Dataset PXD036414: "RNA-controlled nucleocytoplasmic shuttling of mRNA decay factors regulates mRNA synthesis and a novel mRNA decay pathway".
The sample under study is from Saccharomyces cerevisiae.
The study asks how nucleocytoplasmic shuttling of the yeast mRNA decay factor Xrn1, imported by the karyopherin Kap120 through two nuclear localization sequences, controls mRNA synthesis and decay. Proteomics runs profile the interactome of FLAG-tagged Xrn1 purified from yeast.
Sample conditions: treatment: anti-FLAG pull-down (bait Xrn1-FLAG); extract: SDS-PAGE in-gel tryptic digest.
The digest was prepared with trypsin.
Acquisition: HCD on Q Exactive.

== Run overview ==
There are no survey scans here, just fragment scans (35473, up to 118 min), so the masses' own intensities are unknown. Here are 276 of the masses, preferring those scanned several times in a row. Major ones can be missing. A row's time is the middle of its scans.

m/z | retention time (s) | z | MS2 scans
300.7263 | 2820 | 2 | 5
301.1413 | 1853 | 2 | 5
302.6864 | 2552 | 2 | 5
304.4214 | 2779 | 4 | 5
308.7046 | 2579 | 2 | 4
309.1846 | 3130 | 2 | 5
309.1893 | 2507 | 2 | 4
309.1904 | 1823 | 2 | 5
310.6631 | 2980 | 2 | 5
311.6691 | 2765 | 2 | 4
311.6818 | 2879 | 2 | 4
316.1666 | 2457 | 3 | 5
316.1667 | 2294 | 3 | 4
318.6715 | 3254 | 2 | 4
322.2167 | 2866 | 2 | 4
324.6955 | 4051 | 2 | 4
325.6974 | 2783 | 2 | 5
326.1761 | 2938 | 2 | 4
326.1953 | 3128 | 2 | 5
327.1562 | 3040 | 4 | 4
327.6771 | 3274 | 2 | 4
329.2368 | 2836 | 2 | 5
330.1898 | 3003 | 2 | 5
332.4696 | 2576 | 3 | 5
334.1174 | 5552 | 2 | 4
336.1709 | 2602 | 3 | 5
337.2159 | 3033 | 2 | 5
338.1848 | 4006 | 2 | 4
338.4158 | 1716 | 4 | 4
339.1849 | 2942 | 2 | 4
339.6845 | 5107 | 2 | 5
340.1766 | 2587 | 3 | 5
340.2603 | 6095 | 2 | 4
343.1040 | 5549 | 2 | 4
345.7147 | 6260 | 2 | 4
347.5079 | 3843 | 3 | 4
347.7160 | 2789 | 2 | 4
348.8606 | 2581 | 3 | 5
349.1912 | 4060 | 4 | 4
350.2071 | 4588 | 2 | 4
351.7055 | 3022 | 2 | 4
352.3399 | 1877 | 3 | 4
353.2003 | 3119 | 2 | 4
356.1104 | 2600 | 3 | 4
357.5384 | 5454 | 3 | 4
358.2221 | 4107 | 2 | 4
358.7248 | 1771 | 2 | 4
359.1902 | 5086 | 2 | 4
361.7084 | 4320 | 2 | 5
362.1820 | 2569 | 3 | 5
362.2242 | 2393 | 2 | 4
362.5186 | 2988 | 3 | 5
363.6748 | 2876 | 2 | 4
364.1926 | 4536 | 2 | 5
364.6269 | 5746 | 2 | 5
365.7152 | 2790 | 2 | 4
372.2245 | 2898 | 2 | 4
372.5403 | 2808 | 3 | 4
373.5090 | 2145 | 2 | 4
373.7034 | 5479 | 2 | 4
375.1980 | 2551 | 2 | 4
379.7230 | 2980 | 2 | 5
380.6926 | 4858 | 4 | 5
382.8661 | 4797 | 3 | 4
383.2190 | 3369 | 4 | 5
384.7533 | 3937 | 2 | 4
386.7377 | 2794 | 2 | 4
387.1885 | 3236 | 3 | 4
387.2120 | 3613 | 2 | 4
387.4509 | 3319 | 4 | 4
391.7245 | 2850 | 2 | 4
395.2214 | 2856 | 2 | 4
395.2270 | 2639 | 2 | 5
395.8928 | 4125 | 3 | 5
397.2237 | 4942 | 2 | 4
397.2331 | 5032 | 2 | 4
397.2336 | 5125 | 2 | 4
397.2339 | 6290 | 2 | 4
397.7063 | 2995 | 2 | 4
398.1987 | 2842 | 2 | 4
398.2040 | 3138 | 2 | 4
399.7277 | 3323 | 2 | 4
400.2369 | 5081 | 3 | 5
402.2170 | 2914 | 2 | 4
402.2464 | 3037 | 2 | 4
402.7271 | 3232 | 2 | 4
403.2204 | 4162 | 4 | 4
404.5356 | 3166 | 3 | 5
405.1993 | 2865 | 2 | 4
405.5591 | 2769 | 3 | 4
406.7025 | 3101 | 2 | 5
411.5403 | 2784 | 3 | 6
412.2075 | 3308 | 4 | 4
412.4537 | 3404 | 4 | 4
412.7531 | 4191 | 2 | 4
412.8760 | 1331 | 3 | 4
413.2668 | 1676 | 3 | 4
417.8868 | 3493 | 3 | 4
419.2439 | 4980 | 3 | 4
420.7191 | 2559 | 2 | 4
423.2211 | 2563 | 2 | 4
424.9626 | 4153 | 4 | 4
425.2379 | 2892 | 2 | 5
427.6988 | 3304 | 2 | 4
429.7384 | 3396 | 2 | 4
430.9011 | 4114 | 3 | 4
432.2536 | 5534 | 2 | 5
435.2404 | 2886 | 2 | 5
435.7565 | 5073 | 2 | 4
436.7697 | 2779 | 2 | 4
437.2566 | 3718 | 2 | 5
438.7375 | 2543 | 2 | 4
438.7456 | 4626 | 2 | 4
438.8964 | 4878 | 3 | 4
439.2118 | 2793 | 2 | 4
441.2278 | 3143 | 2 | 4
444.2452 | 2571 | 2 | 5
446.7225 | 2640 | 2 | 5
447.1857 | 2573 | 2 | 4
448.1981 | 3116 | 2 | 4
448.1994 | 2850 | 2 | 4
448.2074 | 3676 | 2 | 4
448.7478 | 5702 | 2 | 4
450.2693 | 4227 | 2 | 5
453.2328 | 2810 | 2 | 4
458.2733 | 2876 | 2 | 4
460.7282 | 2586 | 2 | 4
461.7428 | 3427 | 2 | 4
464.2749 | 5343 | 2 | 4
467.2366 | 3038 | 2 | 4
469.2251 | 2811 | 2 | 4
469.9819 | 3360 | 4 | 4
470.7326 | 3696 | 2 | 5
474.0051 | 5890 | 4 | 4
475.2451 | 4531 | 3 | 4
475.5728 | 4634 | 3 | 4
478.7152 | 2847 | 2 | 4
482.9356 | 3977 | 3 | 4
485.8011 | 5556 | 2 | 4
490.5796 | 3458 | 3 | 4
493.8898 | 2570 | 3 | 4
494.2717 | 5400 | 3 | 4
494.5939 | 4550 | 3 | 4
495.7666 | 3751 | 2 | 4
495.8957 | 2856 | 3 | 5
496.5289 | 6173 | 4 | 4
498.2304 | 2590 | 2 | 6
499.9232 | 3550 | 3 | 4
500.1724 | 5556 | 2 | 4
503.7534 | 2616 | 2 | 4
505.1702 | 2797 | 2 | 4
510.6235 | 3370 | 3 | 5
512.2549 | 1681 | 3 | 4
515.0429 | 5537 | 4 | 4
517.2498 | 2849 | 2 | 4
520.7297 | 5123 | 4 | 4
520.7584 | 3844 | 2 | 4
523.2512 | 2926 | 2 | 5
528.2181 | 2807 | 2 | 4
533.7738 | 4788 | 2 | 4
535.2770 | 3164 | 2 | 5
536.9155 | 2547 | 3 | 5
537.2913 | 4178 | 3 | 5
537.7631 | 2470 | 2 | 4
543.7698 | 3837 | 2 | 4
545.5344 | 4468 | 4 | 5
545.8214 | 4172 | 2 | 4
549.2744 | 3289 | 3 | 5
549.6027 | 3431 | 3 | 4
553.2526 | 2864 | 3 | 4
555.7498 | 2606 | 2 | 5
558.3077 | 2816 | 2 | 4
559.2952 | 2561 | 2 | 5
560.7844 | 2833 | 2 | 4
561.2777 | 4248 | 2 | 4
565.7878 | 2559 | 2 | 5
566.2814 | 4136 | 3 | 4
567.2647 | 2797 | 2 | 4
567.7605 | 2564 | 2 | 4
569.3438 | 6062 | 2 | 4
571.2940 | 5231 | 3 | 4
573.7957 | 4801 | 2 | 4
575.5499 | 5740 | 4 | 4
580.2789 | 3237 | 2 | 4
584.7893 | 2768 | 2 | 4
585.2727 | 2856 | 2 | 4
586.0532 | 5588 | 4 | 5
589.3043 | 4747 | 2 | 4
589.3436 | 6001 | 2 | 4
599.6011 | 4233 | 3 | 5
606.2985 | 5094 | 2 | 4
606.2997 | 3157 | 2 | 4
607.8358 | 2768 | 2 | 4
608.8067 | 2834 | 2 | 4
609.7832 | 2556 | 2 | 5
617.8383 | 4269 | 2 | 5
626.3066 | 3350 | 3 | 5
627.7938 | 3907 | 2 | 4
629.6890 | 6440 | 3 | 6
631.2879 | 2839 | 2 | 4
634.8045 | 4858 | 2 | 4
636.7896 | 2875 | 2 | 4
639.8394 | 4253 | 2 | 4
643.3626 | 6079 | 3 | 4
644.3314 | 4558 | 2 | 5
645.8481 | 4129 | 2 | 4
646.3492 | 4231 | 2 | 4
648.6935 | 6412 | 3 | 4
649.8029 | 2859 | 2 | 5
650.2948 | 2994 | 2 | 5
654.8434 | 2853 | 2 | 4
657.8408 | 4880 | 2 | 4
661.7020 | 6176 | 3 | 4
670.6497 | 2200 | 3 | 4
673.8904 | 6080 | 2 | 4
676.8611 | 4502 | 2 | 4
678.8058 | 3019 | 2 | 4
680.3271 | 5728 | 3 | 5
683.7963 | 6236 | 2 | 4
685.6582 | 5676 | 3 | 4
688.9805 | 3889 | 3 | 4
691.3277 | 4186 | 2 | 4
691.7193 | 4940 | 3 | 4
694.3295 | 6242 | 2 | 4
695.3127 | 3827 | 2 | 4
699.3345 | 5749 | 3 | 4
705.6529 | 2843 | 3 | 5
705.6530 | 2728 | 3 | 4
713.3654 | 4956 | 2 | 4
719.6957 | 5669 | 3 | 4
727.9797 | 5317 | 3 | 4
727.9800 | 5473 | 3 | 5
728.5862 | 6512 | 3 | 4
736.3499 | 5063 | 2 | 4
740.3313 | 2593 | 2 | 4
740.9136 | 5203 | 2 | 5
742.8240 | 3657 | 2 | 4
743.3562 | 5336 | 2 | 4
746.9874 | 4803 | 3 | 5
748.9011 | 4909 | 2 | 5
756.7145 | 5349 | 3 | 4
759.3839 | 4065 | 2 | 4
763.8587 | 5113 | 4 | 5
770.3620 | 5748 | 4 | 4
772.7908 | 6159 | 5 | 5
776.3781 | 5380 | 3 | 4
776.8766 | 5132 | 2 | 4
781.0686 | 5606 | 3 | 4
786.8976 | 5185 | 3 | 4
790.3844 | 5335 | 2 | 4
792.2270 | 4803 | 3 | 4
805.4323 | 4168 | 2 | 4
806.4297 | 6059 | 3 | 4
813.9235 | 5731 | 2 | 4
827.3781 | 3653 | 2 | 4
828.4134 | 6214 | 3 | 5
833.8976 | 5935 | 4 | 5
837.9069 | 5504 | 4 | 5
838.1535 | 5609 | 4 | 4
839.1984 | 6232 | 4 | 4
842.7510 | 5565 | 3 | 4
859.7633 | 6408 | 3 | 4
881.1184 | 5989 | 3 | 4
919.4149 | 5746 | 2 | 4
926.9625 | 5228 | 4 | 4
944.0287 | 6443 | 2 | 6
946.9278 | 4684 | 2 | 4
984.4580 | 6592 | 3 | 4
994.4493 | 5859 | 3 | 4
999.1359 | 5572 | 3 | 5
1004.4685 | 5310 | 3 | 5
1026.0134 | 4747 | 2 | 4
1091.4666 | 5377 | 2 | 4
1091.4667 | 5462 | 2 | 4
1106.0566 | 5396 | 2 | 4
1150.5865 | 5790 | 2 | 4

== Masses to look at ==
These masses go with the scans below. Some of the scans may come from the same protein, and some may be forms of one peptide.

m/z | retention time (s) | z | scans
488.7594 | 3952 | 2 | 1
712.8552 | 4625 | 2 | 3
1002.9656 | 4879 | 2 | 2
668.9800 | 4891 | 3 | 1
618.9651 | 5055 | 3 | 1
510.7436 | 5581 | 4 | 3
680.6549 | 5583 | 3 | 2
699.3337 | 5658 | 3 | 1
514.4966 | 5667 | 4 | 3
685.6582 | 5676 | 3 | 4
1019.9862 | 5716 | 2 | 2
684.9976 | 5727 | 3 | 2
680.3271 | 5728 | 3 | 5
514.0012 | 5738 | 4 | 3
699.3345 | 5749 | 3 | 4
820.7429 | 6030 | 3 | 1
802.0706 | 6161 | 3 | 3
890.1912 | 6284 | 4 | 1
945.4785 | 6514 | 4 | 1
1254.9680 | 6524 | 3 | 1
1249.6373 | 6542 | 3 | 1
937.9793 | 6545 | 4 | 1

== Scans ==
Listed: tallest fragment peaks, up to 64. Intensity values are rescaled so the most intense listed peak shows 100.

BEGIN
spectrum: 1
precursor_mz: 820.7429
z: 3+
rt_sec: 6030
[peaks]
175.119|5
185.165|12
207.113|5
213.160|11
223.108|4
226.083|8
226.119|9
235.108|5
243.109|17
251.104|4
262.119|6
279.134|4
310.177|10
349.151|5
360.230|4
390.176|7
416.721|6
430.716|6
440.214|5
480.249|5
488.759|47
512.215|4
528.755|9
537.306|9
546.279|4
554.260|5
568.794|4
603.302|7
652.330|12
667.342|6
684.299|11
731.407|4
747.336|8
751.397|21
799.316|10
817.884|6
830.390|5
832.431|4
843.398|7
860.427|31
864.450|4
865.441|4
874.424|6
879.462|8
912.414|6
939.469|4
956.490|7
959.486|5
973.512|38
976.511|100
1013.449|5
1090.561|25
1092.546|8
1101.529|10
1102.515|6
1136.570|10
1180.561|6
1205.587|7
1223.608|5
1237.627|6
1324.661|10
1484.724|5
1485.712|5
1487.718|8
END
Ion assignments: 310.18: y2; 537.31: y4; 652.33: y5; 751.40: y6; 879.46: y7; 976.51: y8; 488.76: y8 2+; 1090.56: y9; 1237.63: y10; 1324.66: y11; 1487.72: y12; 243.11: b2; 390.18: b3; 747.34: b6; 860.43: b7; 430.72: b7 2+; 973.51: b8; 1136.57: b9; 568.79: b9 2+; 1223.61: b10; 1484.72: b12; 959.49: y8-NH3; 480.25: y8-NH3 2+; 226.08: b2-NH3; 843.40: b7-NH3; 956.49: b8-NH3; 1205.59: b10-H2O; 603.30: b10-H2O 2+; 832.43: a7; 207.11: SF-CO internal; 223.11: YS-CO internal; 226.12: PQ internal; 235.11: SF internal; 251.10: YS internal; 262.12: FN internal; 349.15: SFN internal; 440.21: PQVD internal; 512.22: YSFN internal; 554.26: PQVDN internal; 667.34: PQVDNL internal
Proposed sequence: NQFGK[Carbamidomethyl]DLIYSFNPQVDNLYK
Match probability: 0.30
Alternative assignments: NQFGK[Carbamidomethyl]DLIYSFNPQVDNIYK, 0.30; NQFGKD[Carbamidomethyl]LIYSFNPQVDNLYK, 0.15

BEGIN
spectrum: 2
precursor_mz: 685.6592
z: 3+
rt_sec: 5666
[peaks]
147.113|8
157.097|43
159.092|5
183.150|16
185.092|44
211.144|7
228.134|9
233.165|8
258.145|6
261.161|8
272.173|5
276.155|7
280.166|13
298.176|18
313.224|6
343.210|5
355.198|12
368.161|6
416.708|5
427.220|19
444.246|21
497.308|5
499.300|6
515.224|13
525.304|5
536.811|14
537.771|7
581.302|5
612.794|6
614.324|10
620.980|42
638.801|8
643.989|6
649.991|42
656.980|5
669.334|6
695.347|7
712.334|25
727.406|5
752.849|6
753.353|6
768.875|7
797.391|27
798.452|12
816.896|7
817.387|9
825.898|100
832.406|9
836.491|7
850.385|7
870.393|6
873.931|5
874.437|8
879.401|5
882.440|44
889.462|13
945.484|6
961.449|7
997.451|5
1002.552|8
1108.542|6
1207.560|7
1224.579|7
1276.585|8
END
Ion assignments: 147.11: y1; 276.16: y2; 879.40: y15 2+; 185.09: b2; 298.18: b3; 355.20: b4; 525.30: b6; 874.44: b9; 258.15: y2-H2O; 870.39: y15-H2O 2+; 280.17: b3-H2O; 157.10: a2; 497.31: a6; 228.13: LGG internal
Proposed sequence: SPLGGIFSDIEHNH[Oxidation]C[Carbamidomethyl]VEK
Match probability: 0.20
Alternative assignments: SPLGGIFSDIEH[Oxidation]NHC[Carbamidomethyl]VEK, 0.20

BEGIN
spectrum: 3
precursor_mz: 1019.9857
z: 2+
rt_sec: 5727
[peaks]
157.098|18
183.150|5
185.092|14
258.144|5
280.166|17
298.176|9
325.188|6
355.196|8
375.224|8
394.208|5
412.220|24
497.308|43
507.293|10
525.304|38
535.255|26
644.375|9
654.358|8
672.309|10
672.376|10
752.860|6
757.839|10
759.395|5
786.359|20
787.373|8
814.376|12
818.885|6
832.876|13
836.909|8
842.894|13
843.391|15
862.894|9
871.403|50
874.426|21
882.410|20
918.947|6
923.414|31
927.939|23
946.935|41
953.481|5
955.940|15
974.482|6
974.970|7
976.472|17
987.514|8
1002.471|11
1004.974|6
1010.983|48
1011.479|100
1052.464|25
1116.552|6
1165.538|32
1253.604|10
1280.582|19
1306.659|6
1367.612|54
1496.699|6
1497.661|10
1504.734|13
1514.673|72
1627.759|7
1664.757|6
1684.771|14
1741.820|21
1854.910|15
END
Ion assignments: 375.22: y3; 535.26: y4; 672.31: y5; 786.36: y6; 923.41: y7; 1052.46: y8; 1165.54: y9; 1280.58: y10; 1367.61: y11; 1514.67: y12; 757.84: y12 2+; 1627.76: y13; 814.38: y13 2+; 1684.77: y14; 842.89: y14 2+; 1741.82: y15; 871.40: y15 2+; 1854.91: y16; 927.94: y16 2+; 976.47: y17 2+; 185.09: b2; 298.18: b3; 355.20: b4; 412.22: b5; 525.30: b6; 672.38: b7; 759.40: b8; 874.43: b9; 987.51: b10; 1116.55: b11; 1253.60: b12; 1504.73: b14; 752.86: b14 2+; 1664.76: b15; 832.88: b15 2+; 882.41: b16 2+; 946.94: b17 2+; 258.14: y2-H2O; 1497.66: y12-NH3; 862.89: y15-NH3 2+; 918.95: y16-H2O 2+; 280.17: b3-H2O; 394.21: b5-H2O; 507.29: b6-H2O; 654.36: b7-H2O; 157.10: a2; 497.31: a6; 644.38: a7; 1010.98: parent-H2O 2+; 1011.48: parent-NH3 2+; 325.19: PLGG internal; 843.39: y14 2+ iso1
Proposed sequence: SPLGGIFSDIEHNHC[Carbamidomethyl]VEK
Match probability: 0.99

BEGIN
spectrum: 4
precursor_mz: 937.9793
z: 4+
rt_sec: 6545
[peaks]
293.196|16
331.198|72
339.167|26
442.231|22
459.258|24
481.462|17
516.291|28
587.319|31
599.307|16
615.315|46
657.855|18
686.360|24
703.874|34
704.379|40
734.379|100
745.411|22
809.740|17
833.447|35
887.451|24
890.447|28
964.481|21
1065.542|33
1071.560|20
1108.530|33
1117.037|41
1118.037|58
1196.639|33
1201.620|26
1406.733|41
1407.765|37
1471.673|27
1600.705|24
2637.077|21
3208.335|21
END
Ion assignments: 331.20: y3; 459.26: y4; 587.32: y5; 734.38: y6; 833.45: y7; 964.48: y8; 1065.54: y9; 1471.67: y12; 1600.71: y13; 1117.04: y19 2+; 615.32: b6; 686.36: b7; 890.45: b9; 1201.62: b12; 442.23: y4-NH3; 1108.53: y19-NH3 2+
Proposed sequence: LGAEMLAGFPTLLSLPFTSSLEYNETMVFQQPSK selected as M+2
Match probability: 0.90

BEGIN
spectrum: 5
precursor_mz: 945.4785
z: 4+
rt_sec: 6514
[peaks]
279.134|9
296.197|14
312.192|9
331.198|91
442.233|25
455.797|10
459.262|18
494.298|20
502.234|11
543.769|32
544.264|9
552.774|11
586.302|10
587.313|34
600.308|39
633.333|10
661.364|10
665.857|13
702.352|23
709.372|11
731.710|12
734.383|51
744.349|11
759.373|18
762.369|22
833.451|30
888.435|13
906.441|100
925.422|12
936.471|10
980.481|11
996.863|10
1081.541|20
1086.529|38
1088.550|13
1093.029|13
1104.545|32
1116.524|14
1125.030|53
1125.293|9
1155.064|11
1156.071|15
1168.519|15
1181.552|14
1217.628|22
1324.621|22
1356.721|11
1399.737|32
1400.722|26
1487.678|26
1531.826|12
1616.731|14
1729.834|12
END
Ion assignments: 331.20: y3; 459.26: y4; 587.31: y5; 734.38: y6; 833.45: y7; 980.48: y8; 1081.54: y9; 1324.62: y11; 1487.68: y12; 744.35: y12 2+; 1616.73: y13; 1729.83: y14; 1125.03: y19 2+; 702.35: b7; 759.37: b8; 906.44: b9; 1104.55: b11; 1217.63: b12; 442.23: y4-NH3; 1093.03: y19-CH4SO 2+; 1116.52: y19-NH3 2+; 888.44: b9-H2O; 1086.53: b11-H2O; 1399.74: b14-H2O; 312.19: PTL internal
Proposed sequence: LGAEM[Oxidation]LAGFPTLLSLPFTSSLEYNETM[Oxidation]VFQQPSK
Match probability: 0.90

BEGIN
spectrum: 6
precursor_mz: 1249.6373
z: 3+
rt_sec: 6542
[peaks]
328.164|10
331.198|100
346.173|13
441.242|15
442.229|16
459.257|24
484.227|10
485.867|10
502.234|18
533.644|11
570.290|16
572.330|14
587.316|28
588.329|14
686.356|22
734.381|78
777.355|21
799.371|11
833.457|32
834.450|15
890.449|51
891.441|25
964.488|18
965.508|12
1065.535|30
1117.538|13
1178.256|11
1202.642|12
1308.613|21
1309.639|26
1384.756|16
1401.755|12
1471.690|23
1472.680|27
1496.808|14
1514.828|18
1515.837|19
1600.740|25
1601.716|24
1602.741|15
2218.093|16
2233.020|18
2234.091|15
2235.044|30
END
Compared with scan 5, the neutral mass is about 31.99 Da lighter. Shared peaks include that scan's y3, y4, y5, y6 and y7.
Ion assignments: 331.20: y3; 459.26: y4; 587.32: y5; 734.38: y6; 833.46: y7; 964.49: y8; 1065.54: y9; 1308.61: y11; 1471.69: y12; 1600.74: y13; 2233.02: y19; 502.23: b5; 686.36: b7; 890.45: b9; 1401.76: b14; 1514.83: b15; 441.24: y4-H2O; 442.23: y4-NH3; 570.29: y5-NH3; 484.23: b5-H2O; 1496.81: b15-H2O; 1515.84: b15 iso1
Proposed sequence: LGAEMLAGFPTLLSLPFTSSLEYNETMVFQQPSK
Match probability: 0.90

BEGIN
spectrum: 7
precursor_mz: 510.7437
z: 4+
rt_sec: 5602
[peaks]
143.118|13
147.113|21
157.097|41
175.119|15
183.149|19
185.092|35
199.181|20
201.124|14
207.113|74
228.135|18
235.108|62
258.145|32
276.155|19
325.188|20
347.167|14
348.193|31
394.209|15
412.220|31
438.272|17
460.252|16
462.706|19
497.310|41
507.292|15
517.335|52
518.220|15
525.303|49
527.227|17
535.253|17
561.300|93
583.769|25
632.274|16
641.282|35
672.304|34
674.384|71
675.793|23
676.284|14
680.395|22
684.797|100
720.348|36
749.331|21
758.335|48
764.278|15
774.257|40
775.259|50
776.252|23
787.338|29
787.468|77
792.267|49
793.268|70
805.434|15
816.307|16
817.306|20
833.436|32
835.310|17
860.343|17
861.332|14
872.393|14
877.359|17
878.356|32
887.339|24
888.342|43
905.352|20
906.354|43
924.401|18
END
Relative to scan 3, this peptide measures about 0.99 Da heavier. Recurring here: that scan's b2, b5, b6 and y4. Moved by the same mass, divided by the ion's charge: scan 3's y6 to 787.34, y7 to 924.40, y12 2+ to 758.34.
Ion assignments: 147.11: y1; 276.16: y2; 535.25: y4; 787.34: y6; 924.40: y7; 462.71: y7 2+; 527.23: y8 2+; 583.77: y9 2+; 641.28: y10 2+; 684.80: y11 2+; 758.34: y12 2+; 185.09: b2; 412.22: b5; 525.30: b6; 258.15: y2-H2O; 632.27: y10-H2O 2+; 675.79: y11-H2O 2+; 676.28: y11-NH3 2+; 749.33: y12-H2O 2+; 394.21: b5-H2O; 507.29: b6-H2O; 157.10: a2; 497.31: a6; 228.14: LGG internal; 325.19: PLGG internal; 348.19: IFS internal; 438.27: PLGGI internal
Proposed sequence: SPLGGIFSDIEHN[Deamidated]HC[Carbamidomethyl]VEK
Match probability: 0.98

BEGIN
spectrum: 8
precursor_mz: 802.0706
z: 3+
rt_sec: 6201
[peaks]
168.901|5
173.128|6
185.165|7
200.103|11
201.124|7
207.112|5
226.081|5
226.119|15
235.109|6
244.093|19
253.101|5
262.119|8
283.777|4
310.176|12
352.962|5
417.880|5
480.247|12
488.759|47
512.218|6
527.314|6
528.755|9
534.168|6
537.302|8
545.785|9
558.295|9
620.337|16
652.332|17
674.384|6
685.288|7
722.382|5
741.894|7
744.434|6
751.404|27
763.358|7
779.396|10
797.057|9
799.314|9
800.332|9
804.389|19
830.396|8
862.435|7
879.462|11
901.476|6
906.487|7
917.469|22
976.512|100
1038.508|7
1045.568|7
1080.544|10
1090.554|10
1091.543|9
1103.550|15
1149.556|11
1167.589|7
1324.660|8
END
Ion assignments: 310.18: y2; 537.30: y4; 652.33: y5; 751.40: y6; 879.46: y7; 976.51: y8; 488.76: y8 2+; 1090.55: y9; 545.79: y9 2+; 1324.66: y11; 244.09: b2; 804.39: b7; 917.47: b8; 1080.54: b9; 1167.59: b10; 763.36: b13 2+; 862.44: y7-NH3; 480.25: y8-NH3 2+; 226.08: b2-H2O; 1149.56: b10-H2O; 207.11: SF-CO internal; 226.12: PQ internal; 235.11: SF internal; 262.12: FN internal; 512.22: YSFN internal
Proposed sequence: N[Deamidated]QFGKDLIYSFNPQVDNLYK
Match probability: 0.45
Alternative assignments: N[Deamidated]QFGKDLIYSFNPQVDNIYK, 0.45; NQ[Deamidated]FGKDLIYSFNPQVDNLYK, 0.05

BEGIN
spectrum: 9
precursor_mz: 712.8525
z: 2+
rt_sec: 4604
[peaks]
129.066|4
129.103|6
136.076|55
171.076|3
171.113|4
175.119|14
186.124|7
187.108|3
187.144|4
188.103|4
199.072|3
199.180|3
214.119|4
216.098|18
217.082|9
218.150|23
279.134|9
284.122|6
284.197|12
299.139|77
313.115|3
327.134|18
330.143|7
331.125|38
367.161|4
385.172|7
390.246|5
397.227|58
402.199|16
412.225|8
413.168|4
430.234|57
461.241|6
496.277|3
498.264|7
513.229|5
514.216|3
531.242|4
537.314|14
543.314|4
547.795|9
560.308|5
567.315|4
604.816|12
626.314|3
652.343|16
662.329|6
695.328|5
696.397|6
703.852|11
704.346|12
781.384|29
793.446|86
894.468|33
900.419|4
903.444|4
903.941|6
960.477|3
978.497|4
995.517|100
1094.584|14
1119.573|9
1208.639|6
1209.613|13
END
Ion assignments: 175.12: y1; 390.25: y3; 537.31: y4; 652.34: y5; 781.38: y6; 894.47: y7; 995.52: y8; 498.26: y8 2+; 1094.58: y9; 547.80: y9 2+; 604.82: y10 2+; 662.33: y11 2+; 217.08: b2; 331.13: b3; 531.24: b5; 978.50: y8-NH3; 199.07: b2-H2O; 313.12: b3-H2O; 413.17: b4-NH3; 513.23: b5-H2O; 514.22: b5-NH3; 626.31: b6-H2O; 703.85: parent-H2O 2+; 704.35: parent-NH3 2+
Proposed sequence: TN[Deamidated]NVTLEDFSKR
Match probability: 0.60
Alternative assignments: TNN[Deamidated]VTLEDFSKR, 0.40

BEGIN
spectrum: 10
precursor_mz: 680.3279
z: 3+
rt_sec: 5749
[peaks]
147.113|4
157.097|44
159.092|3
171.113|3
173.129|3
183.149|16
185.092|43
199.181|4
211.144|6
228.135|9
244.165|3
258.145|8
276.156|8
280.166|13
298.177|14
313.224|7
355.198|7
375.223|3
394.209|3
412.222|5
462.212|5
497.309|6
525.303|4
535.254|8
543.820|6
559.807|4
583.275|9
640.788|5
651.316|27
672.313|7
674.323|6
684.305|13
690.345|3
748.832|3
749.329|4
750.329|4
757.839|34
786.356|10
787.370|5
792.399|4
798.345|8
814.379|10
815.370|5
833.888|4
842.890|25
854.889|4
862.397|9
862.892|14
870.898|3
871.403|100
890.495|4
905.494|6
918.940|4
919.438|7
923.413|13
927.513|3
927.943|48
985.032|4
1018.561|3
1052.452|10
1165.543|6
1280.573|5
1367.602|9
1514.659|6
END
Same neutral mass as scan 3, in a different charge state and at about the same time. The peaks in common include scan 3's y10, y11, y12, y12 2+, y13 2+, y14 2+, y15 2+ and y16 2+.
Ion assignments: 147.11: y1; 276.16: y2; 375.22: y3; 535.25: y4; 672.31: y5; 786.36: y6; 923.41: y7; 462.21: y7 2+; 1052.45: y8; 1165.54: y9; 583.28: y9 2+; 1280.57: y10; 640.79: y10 2+; 1367.60: y11; 684.31: y11 2+; 1514.66: y12; 757.84: y12 2+; 814.38: y13 2+; 842.89: y14 2+; 871.40: y15 2+; 927.94: y16 2+; 651.32: y17 3+; 185.09: b2; 298.18: b3; 355.20: b4; 412.22: b5; 525.30: b6; 258.15: y2-H2O; 748.83: y12-H2O 2+; 749.33: y12-NH3 2+; 833.89: y14-H2O 2+; 862.40: y15-H2O 2+; 862.89: y15-NH3 2+; 918.94: y16-H2O 2+; 919.44: y16-NH3 2+; 280.17: b3-H2O; 394.21: b5-H2O; 157.10: a2; 497.31: a6; 674.32: parent-H2O 3+; 171.11: LG internal; 183.15: PL-CO internal; 211.14: PL internal; 228.14: LGG internal
Proposed sequence: SPLGGIFSDIEHNHC[Carbamidomethyl]VEK
Match probability: 0.99

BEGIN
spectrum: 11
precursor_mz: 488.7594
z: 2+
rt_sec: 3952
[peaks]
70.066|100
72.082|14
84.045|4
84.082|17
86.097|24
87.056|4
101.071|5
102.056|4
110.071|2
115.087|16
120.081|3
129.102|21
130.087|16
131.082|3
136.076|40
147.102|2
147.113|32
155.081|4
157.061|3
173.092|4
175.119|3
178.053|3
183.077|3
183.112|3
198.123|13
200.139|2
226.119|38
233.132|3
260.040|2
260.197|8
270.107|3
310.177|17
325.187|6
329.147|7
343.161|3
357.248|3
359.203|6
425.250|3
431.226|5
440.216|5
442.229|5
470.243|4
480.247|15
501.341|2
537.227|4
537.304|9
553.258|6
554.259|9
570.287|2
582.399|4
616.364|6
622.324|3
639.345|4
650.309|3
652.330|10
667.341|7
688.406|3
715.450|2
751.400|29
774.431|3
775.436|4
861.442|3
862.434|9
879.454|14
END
Ion assignments: 147.11: y1; 310.18: y2; 537.30: y4; 652.33: y5; 751.40: y6; 879.45: y7; 226.12: b2; 325.19: b3; 440.22: b4; 554.26: b5; 667.34: b6; 129.10: y1-H2O; 130.09: y1-NH3; 861.44: y7-H2O; 862.43: y7-NH3; 431.23: y7-H2O 2+; 537.23: b5-NH3; 650.31: b6-NH3; 198.12: a2; 639.35: a6; 480.25: parent-NH3 2+; 329.15: VDN internal; 343.16: QVD internal; 442.23: VDNL internal; 70.07: Imm-P; 72.08: Imm-V; 84.05: Imm-Q-NH3; 84.08: Imm-K-NH3; 86.10: Imm-L/I; 87.06: Imm-N; 101.07: Imm-Q; 136.08: Imm-Y
Proposed sequence: PQVDNLYK
Match probability: 0.50
Alternative assignments: PQVDNIYK, 0.50

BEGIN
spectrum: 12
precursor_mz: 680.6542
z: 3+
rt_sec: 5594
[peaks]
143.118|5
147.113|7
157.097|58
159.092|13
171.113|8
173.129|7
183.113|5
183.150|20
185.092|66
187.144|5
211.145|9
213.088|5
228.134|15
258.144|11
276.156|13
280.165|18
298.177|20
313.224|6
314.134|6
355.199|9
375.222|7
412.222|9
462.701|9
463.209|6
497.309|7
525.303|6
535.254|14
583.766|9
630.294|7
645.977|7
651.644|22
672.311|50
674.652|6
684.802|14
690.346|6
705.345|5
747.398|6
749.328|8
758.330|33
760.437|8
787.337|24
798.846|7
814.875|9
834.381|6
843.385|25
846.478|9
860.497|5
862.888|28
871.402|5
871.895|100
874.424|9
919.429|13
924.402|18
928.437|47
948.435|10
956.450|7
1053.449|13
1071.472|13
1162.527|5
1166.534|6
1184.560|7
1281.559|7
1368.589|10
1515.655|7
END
The same neutral mass as scan 7, at another charge and at about the same time. Recurring here: scan 7's y2, y4, y6, y7, y7 2+, y9 2+, y11 2+ and y12 2+.
Ion assignments: 147.11: y1; 276.16: y2; 375.22: y3; 535.25: y4; 672.31: y5; 787.34: y6; 924.40: y7; 462.70: y7 2+; 1053.45: y8; 1166.53: y9; 583.77: y9 2+; 1281.56: y10; 1368.59: y11; 684.80: y11 2+; 1515.66: y12; 758.33: y12 2+; 814.88: y13 2+; 843.39: y14 2+; 871.90: y15 2+; 928.44: y16 2+; 651.64: y17 3+; 185.09: b2; 298.18: b3; 355.20: b4; 412.22: b5; 525.30: b6; 874.42: b9; 258.14: y2-H2O; 749.33: y12-H2O 2+; 834.38: y14-H2O 2+; 862.89: y15-H2O 2+; 919.43: y16-H2O 2+; 280.17: b3-H2O; 157.10: a2; 497.31: a6; 674.65: parent-H2O 3+; 143.12: LG-CO internal; 171.11: LG internal; 183.15: PL-CO internal; 211.15: PL internal; 228.13: LGG internal
Proposed sequence: SPLGGIFSDIEHN[Deamidated]HC[Carbamidomethyl]VEK
Match probability: 0.99

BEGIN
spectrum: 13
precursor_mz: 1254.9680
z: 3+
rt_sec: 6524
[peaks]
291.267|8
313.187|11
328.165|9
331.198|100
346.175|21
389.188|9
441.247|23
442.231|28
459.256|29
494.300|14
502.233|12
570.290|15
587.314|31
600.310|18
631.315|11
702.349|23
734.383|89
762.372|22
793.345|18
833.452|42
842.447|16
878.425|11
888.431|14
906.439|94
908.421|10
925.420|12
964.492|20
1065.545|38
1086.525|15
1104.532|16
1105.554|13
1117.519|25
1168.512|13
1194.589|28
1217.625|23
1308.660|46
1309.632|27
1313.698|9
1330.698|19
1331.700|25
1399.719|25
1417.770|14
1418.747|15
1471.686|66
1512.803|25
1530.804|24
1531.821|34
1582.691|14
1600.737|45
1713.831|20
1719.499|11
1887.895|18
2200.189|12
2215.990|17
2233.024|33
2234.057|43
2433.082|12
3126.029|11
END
Against scan 5, this peptide measures about 16.00 Da lighter. The peaks in common include that scan's b9, b11, b12, y3, y4, y5, y6 and y7. Shifted by that mass: scan 5's y8 to 964.49, y9 to 1065.55, y12 to 1471.69, y13 to 1600.74, y14 to 1713.83.
Ion assignments: 331.20: y3; 459.26: y4; 587.31: y5; 734.38: y6; 833.45: y7; 964.49: y8; 1065.55: y9; 1194.59: y10; 1471.69: y12; 1600.74: y13; 1713.83: y14; 1887.90: y16; 2233.02: y19; 631.32: b6; 702.35: b7; 906.44: b9; 1104.53: b11; 1217.63: b12; 1330.70: b13; 1530.80: b15; 313.19: y3-H2O; 441.25: y4-H2O; 442.23: y4-NH3; 570.29: y5-NH3; 2215.99: y19-NH3; 888.43: b9-H2O; 1086.53: b11-H2O; 1399.72: b14-H2O; 1512.80: b15-H2O; 328.17: FPT-H2O internal; 346.18: FPT internal; 389.19: M[Oxidation]LAG internal; 1331.70: b13 iso1
Proposed sequence: LGAEM[Oxidation]LAGFPTLLSLPFTSSLEYNETMVFQQPSK
Match probability: 0.90

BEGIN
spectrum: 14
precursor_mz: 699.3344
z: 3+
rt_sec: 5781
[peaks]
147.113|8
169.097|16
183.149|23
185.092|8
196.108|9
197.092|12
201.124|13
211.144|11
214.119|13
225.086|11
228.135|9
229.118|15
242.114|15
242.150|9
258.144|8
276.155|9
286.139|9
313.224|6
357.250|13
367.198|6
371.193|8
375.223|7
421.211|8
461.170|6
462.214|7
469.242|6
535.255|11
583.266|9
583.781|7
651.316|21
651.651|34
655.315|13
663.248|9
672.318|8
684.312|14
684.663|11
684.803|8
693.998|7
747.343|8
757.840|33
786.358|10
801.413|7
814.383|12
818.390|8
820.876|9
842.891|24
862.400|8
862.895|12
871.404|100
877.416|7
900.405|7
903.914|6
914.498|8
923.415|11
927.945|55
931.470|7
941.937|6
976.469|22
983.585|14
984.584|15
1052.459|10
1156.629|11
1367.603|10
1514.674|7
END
Compared with scan 10, the neutral mass is about 57.02 Da heavier. Recurring here: scan 10's y11 2+, y12, y12 2+, y13 2+, y14 2+, y15 2+, y16 2+ and y17 3+. Shifted by that mass: that scan's b2 to 242.11, b5 to 469.24.
Ion assignments: 147.11: y1; 276.16: y2; 375.22: y3; 535.26: y4; 672.32: y5; 786.36: y6; 923.42: y7; 462.21: y7 2+; 1052.46: y8; 1367.60: y11; 684.31: y11 2+; 1514.67: y12; 757.84: y12 2+; 814.38: y13 2+; 842.89: y14 2+; 871.40: y15 2+; 927.95: y16 2+; 976.47: y17 2+; 651.32: y17 3+; 242.11: b2; 469.24: b5; 258.14: y2-H2O; 862.40: y15-H2O 2+; 862.90: y15-NH3 2+; 214.12: a2; 183.15: PL-CO internal; 201.12: DI-CO internal; 211.14: PL internal; 228.14: LGG internal; 229.12: DI internal; 651.65: y17 3+ iso1
Proposed sequence: [Carbamidomethyl]-SPLGGIFSDIEHNHC[Carbamidomethyl]VEK
Match probability: 0.75

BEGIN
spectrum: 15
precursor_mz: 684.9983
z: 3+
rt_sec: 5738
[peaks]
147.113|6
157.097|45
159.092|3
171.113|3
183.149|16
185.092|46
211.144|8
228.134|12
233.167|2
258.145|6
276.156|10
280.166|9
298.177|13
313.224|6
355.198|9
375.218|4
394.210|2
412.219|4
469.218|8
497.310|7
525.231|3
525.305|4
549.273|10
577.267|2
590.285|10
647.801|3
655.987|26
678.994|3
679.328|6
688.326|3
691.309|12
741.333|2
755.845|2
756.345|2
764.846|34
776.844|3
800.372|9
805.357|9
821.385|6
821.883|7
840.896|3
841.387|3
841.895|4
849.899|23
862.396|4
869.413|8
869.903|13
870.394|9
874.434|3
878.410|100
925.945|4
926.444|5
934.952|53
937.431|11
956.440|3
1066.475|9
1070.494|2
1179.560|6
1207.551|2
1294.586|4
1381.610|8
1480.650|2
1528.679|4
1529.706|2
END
Against scan 10, the neutral mass is about 14.01 Da heavier. Shared peaks include that scan's b2, b3, b4, b5, b6, y1 and y2. Shifted by that mass, divided by the ion's charge: that scan's y4 to 549.27, y6 to 800.37, y7 to 937.43, y7 2+ to 469.22, y8 to 1066.48.
Ion assignments: 147.11: y1; 276.16: y2; 549.27: y4; 800.37: y6; 937.43: y7; 469.22: y7 2+; 1066.48: y8; 1179.56: y9; 590.29: y9 2+; 1294.59: y10; 647.80: y10 2+; 1381.61: y11; 691.31: y11 2+; 1528.68: y12; 764.85: y12 2+; 821.39: y13 2+; 849.90: y14 2+; 878.41: y15 2+; 934.95: y16 2+; 655.99: y17 3+; 185.09: b2; 298.18: b3; 355.20: b4; 412.22: b5; 525.31: b6; 874.43: b9; 258.15: y2-H2O; 525.23: y8-NH3 2+; 755.85: y12-H2O 2+; 840.90: y14-H2O 2+; 841.39: y14-NH3 2+; 869.41: y15-H2O 2+; 869.90: y15-NH3 2+; 925.95: y16-H2O 2+; 926.44: y16-NH3 2+; 280.17: b3-H2O; 394.21: b5-H2O; 157.10: a2; 497.31: a6; 678.99: parent-H2O 3+; 679.33: parent-NH3 3+; 171.11: LG internal; 183.15: PL-CO internal; 211.14: PL internal; 228.13: LGG internal; 756.35: y12-H2O 2+ iso1; 821.88: y13 2+ iso1; 841.90: y14-NH3 2+ iso1
Proposed sequence: SPLGGIFSDIEHNHC[Propionamide]VEK
Match probability: 0.75

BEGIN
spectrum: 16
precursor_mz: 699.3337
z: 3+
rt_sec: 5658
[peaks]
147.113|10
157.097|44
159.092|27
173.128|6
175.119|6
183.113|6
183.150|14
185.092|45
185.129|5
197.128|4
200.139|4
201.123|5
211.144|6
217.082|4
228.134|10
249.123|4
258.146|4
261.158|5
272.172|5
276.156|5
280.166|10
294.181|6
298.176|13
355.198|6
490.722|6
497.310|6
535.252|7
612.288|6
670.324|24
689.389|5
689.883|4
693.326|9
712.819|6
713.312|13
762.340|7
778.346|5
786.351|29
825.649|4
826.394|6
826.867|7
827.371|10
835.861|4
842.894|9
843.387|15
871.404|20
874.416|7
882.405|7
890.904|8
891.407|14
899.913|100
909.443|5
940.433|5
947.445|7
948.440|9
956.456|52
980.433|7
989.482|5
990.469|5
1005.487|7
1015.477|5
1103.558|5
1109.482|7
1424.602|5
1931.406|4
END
Relative to scan 10, this peptide measures about 57.02 Da heavier. Recurring here: scan 10's b2, b3, b4, y1, y2 and y4. Moved by the same mass, divided by the ion's charge: scan 10's y6 to 843.39, y7 to 980.43, y7 2+ to 490.72, y8 to 1109.48, y11 2+ to 712.82.
Ion assignments: 147.11: y1; 276.16: y2; 535.25: y4; 843.39: y6; 980.43: y7; 490.72: y7 2+; 1109.48: y8; 712.82: y11 2+; 786.35: y12 2+; 842.89: y13 2+; 871.40: y14 2+; 899.91: y15 2+; 956.46: y16 2+; 670.32: y17 3+; 185.09: b2; 298.18: b3; 355.20: b4; 258.15: y2-H2O; 890.90: y15-H2O 2+; 891.41: y15-NH3 2+; 947.45: y16-H2O 2+; 280.17: b3-H2O; 157.10: a2; 693.33: parent-H2O 3+; 183.15: PL-CO internal; 211.14: PL internal; 228.13: LGG internal; 261.16: IF internal
Proposed sequence: SPLGGIFSDIEHNH[Carbamidomethyl]C[Carbamidomethyl]VEK
Match probability: 0.70

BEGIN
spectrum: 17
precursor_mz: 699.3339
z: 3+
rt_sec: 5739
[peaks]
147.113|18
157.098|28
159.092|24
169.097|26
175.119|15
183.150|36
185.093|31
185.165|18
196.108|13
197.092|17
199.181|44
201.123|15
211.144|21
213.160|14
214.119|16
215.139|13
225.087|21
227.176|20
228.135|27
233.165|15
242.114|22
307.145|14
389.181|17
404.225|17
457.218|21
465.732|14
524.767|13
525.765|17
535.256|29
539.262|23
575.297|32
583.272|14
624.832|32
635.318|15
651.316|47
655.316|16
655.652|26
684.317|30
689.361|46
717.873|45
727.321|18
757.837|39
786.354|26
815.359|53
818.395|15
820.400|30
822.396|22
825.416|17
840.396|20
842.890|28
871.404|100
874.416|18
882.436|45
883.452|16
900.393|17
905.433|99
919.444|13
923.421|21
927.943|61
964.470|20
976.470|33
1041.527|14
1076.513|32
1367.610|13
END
Ion assignments: no assignments
Proposed sequence: no confident match

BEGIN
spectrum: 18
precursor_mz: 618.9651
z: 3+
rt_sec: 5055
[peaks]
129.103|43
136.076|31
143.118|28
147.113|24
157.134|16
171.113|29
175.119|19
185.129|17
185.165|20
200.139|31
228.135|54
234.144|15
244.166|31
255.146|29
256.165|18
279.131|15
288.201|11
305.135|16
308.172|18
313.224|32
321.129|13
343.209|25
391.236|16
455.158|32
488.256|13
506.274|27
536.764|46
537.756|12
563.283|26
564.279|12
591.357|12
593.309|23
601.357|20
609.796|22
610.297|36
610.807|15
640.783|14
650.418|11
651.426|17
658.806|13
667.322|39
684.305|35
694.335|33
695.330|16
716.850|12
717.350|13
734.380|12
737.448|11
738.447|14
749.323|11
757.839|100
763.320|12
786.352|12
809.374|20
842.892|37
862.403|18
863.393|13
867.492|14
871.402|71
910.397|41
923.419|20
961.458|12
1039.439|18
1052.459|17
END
Compared with scan 3, the neutral mass is about 184.08 Da lighter. The peaks in common include that scan's y6, y7, y8, y12 2+, y14 2+ and y15 2+. Moved by the same mass: scan 3's b4 to 171.11 (b2 here), b5 to 228.14 (b3 here).
Ion assignments: 147.11: y1; 786.35: y6; 923.42: y7; 1052.46: y8; 640.78: y10 2+; 684.31: y11 2+; 757.84: y12 2+; 842.89: y14 2+; 871.40: y15 2+; 171.11: b2; 228.14: b3; 129.10: y1-H2O; 749.32: y12-NH3 2+; 862.40: y15-H2O 2+; 143.12: a2; 200.14: a3
Proposed sequence: LGGIFSDIEHNHC[Carbamidomethyl]VEK
Match probability: 0.99

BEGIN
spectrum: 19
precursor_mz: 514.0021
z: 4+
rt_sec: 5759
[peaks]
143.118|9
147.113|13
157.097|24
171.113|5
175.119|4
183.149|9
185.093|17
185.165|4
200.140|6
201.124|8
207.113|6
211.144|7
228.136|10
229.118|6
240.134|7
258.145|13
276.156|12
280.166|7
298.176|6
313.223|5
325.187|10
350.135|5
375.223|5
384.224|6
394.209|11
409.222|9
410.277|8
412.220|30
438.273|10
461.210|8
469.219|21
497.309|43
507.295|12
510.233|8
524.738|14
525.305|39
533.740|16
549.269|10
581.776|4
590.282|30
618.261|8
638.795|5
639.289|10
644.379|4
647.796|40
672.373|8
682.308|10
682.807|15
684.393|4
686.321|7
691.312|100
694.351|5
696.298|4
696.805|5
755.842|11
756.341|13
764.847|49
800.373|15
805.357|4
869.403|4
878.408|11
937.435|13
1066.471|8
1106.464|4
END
Compared with scan 10, this peptide measures about 14.02 Da heavier. The peaks in common include that scan's b2, b3, b5, b6, y1, y2 and y3. Shifted by that mass, divided by the ion's charge: that scan's y4 to 549.27, y5 to 686.32, y6 to 800.37, y7 to 937.44, y7 2+ to 469.22.
Ion assignments: 147.11: y1; 276.16: y2; 375.22: y3; 549.27: y4; 686.32: y5; 800.37: y6; 937.44: y7; 469.22: y7 2+; 1066.47: y8; 533.74: y8 2+; 590.28: y9 2+; 647.80: y10 2+; 691.31: y11 2+; 461.21: y11 3+; 764.85: y12 2+; 510.23: y12 3+; 878.41: y15 2+; 185.09: b2; 298.18: b3; 412.22: b5; 525.31: b6; 672.37: b7; 258.15: y2-H2O; 524.74: y8-H2O 2+; 581.78: y9-NH3 2+; 638.80: y10-H2O 2+; 639.29: y10-NH3 2+; 682.31: y11-H2O 2+; 682.81: y11-NH3 2+; 755.84: y12-H2O 2+; 756.34: y12-NH3 2+; 869.40: y15-H2O 2+; 280.17: b3-H2O; 394.21: b5-H2O; 507.30: b6-H2O; 157.10: a2; 384.22: a5; 497.31: a6; 644.38: a7; 143.12: LG-CO internal; 171.11: LG internal; 183.15: PL-CO internal; 201.12: DI-CO internal; 211.14: PL internal; 228.14: LGG internal; 229.12: DI internal; 325.19: PLGG internal; 350.14: FSD internal; 438.27: PLGGI internal
Proposed sequence: SPLGGIFSDIEHNHC[Propionamide]VEK
Match probability: 0.90

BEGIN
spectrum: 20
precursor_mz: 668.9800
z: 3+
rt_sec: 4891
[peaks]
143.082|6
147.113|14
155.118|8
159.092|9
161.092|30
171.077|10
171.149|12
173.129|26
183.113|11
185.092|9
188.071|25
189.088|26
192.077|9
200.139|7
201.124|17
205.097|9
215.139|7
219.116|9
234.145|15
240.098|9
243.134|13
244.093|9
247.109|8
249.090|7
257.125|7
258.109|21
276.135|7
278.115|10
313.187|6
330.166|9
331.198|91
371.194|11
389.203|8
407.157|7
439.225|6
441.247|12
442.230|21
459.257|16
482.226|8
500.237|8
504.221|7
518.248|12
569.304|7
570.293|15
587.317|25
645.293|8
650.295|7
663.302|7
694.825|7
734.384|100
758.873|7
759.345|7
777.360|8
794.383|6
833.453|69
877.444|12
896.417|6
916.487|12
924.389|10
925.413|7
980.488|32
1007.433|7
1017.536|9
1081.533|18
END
Relative to scan 13, this peptide measures about 1757.96 Da lighter. The peaks in common include scan 13's y3, y4, y5, y6 and y7.
Ion assignments: 147.11: y1; 234.15: y2; 331.20: y3; 459.26: y4; 587.32: y5; 734.38: y6; 833.45: y7; 980.49: y8; 1081.53: y9; 189.09: b2; 389.20: b4; 518.25: b5; 924.39: b8; 313.19: y3-H2O; 441.25: y4-H2O; 442.23: y4-NH3; 569.30: y5-H2O; 570.29: y5-NH3; 916.49: y8-CH4SO; 1017.54: y9-CH4SO; 171.08: b2-H2O; 258.11: b3-H2O; 371.19: b4-H2O; 500.24: b5-H2O; 1007.43: b9-H2O; 161.09: a2; 663.30: parent-NH3 3+; 173.13: SL-CO internal; 183.11: SL-H2O internal; 185.09: PS internal; 201.12: SL internal; 215.14: LE-CO internal; 219.12: M[Oxidation]V-CO internal; 243.13: LE internal; 244.09: NE internal; 247.11: M[Oxidation]V internal; 249.09: TM[Oxidation] internal; 257.13: QQ internal; 276.14: FQ internal; 278.12: YN internal; 330.17: SLE internal; 407.16: EYN internal
Proposed sequence: TSSLEYNETM[Oxidation]VFQQPSK
Match probability: 0.99

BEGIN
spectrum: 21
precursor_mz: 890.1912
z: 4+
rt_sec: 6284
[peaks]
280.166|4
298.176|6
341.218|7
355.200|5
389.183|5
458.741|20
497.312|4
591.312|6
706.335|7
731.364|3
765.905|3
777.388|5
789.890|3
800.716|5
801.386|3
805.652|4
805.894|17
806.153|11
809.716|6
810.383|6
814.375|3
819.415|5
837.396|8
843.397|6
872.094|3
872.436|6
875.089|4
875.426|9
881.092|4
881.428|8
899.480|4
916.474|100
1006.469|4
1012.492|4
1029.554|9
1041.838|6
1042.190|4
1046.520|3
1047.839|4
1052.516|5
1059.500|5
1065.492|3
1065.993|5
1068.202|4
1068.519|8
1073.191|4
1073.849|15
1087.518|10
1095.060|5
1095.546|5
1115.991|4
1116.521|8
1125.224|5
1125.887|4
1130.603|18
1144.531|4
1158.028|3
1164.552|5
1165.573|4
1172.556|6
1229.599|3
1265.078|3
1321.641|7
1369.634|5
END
Ion assignments: 591.31: y5; 706.34: y6; 819.42: y7; 916.47: y8; 458.74: y8 2+; 1029.55: y9; 1130.60: y10; 1095.06: y18 2+; 298.18: b3; 355.20: b4; 280.17: b3-H2O; 341.22: LGGI internal
Proposed sequence: SPLGGIFSDIEHNHC[Carbamidomethyl]VEKEYITIPLDSSEIR selected as M+2
Match probability: 0.55
Alternative assignments: SPLGGIFSDIEHN[Deamidated]HC[Carbamidomethyl]VEKEYITIPLDSSEIR selected as M+1, 0.30

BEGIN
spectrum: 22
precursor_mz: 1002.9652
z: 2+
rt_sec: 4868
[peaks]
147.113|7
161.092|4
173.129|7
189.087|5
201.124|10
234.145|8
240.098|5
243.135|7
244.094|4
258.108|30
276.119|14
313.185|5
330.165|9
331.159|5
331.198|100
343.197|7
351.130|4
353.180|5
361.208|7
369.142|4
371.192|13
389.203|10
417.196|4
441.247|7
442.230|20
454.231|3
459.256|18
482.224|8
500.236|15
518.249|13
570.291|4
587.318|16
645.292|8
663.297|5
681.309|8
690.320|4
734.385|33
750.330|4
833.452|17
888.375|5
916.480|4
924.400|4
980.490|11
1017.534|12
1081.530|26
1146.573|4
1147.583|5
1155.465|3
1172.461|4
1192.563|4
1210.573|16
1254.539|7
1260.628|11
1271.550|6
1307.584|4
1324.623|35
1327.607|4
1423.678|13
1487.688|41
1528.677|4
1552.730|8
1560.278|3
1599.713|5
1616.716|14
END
The same neutral mass as scan 20, in a different charge state and at about the same time. Recurring here: that scan's y2, y3, y4, y5, y6, y7, y8 and y9.
Ion assignments: 147.11: y1; 234.15: y2; 331.20: y3; 459.26: y4; 587.32: y5; 734.39: y6; 833.45: y7; 980.49: y8; 1081.53: y9; 1210.57: y10; 1324.62: y11; 1487.69: y12; 1616.72: y13; 189.09: b2; 276.12: b3; 389.20: b4; 518.25: b5; 681.31: b6; 924.40: b8; 1271.55: b11; 313.19: y3-H2O; 441.25: y4-H2O; 442.23: y4-NH3; 570.29: y5-NH3; 1017.53: y9-CH4SO; 1146.57: y10-CH4SO; 1192.56: y10-H2O; 1260.63: y11-CH4SO; 1307.58: y11-NH3; 1423.68: y12-CH4SO; 1552.73: y13-CH4SO; 1599.71: y13-NH3; 258.11: b3-H2O; 371.19: b4-H2O; 500.24: b5-H2O; 663.30: b6-H2O; 1155.47: b10-NH3; 1528.68: b13-H2O; 161.09: a2; 361.21: a4; 173.13: SL-CO internal; 201.12: SL internal; 243.14: LE internal; 244.09: NE internal; 330.17: SLE internal; 417.20: SSLE internal; 1147.58: y10-CH4SO iso1
Proposed sequence: TSSLEYNETM[Oxidation]VFQQPSK
Match probability: 0.99

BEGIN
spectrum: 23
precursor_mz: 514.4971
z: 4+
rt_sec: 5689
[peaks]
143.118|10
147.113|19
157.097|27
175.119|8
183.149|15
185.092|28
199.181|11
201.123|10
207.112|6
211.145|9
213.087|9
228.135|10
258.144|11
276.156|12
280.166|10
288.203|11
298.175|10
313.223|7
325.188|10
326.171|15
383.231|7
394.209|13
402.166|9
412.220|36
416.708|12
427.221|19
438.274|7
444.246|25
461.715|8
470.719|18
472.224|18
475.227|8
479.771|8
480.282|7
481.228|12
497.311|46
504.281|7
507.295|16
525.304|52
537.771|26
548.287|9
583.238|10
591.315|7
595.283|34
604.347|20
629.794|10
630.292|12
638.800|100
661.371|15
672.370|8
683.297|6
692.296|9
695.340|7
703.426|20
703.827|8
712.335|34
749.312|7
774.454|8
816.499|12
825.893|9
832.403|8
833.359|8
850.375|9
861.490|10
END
Ion assignments: 147.11: y1; 276.16: y2; 692.30: y11 2+; 185.09: b2; 298.18: b3; 412.22: b5; 525.30: b6; 672.37: b7; 258.14: y2-H2O; 683.30: y11-H2O 2+; 280.17: b3-H2O; 394.21: b5-H2O; 507.30: b6-H2O; 157.10: a2; 497.31: a6; 228.14: LGG internal; 325.19: PLGG internal; 438.27: PLGGI internal
Proposed sequence: SPLGGIFSDIEH[Oxidation]NHC[Carbamidomethyl]VEK
Match probability: 0.20
Alternative assignments: SPLGGIFSDIEHNH[Oxidation]C[Carbamidomethyl]VEK, 0.20

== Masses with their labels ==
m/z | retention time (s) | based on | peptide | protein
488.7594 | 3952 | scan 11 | PQVDNLYK (I or L uncertain) | XRN1
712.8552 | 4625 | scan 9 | TN[Deamidated]NVTLEDFSKR (site uncertain) | XRN1
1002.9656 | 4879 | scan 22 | TSSLEYNETM[Oxidation]VFQQPSK | XRN1
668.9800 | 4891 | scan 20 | TSSLEYNETM[Oxidation]VFQQPSK | XRN1
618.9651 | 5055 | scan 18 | LGGIFSDIEHNHC[Carbamidomethyl]VEK | XRN1
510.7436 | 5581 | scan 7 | SPLGGIFSDIEHN[Deamidated]HC[Carbamidomethyl]VEK | XRN1
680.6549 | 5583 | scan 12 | SPLGGIFSDIEHN[Deamidated]HC[Carbamidomethyl]VEK | XRN1
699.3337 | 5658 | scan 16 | SPLGGIFSDIEHNH[Carbamidomethyl]C[Carbamidomethyl]VEK (uncertain) | XRN1, if the peptide is right
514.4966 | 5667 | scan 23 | SPLGGIFSDIEH[Oxidation]NHC[Carbamidomethyl]VEK (only a guess) | XRN1, if the peptide is right
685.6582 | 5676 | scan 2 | SPLGGIFSDIEHNH[Oxidation]C[Carbamidomethyl]VEK (only a guess) | XRN1, if the peptide is right
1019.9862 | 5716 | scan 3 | SPLGGIFSDIEHNHC[Carbamidomethyl]VEK | XRN1
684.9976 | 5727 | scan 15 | SPLGGIFSDIEHNHC[Propionamide]VEK (uncertain) | XRN1, if the peptide is right
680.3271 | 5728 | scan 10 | SPLGGIFSDIEHNHC[Carbamidomethyl]VEK | XRN1
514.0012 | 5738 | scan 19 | SPLGGIFSDIEHNHC[Propionamide]VEK | XRN1
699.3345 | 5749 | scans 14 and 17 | [Carbamidomethyl]-SPLGGIFSDIEHNHC[Carbamidomethyl]VEK (uncertain) | XRN1, if the peptide is right
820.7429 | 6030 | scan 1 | NQFGK[Carbamidomethyl]DLIYSFNPQVDNLYK (only a guess) | XRN1, if the peptide is right
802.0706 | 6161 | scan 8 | N[Deamidated]QFGKDLIYSFNPQVDNLYK (site uncertain) | XRN1
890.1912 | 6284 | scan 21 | SPLGGIFSDIEHNHC[Carbamidomethyl]VEKEYITIPLDSSEIR selected as M+2 (uncertain) | XRN1
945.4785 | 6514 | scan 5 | LGAEM[Oxidation]LAGFPTLLSLPFTSSLEYNETM[Oxidation]VFQQPSK | XRN1
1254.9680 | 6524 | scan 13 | LGAEM[Oxidation]LAGFPTLLSLPFTSSLEYNETMVFQQPSK | XRN1
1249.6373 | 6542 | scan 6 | LGAEMLAGFPTLLSLPFTSSLEYNETMVFQQPSK | XRN1
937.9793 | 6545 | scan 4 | LGAEMLAGFPTLLSLPFTSSLEYNETMVFQQPSK selected as M+2 | XRN1

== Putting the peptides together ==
- Scans 3, 4, 5, 6, 7, 8, 9, 10, 11, 12, 13, 18, 19, 20, 21 and 22: 8 peptides of 5'-3' exoribonuclease 1 (XRN1, P22147). These scans cover residues 671-721, 730-763 and 777-788 of its 1528 residues. Scans 1, 2, 14, 15, 16 and 23 may belong here too.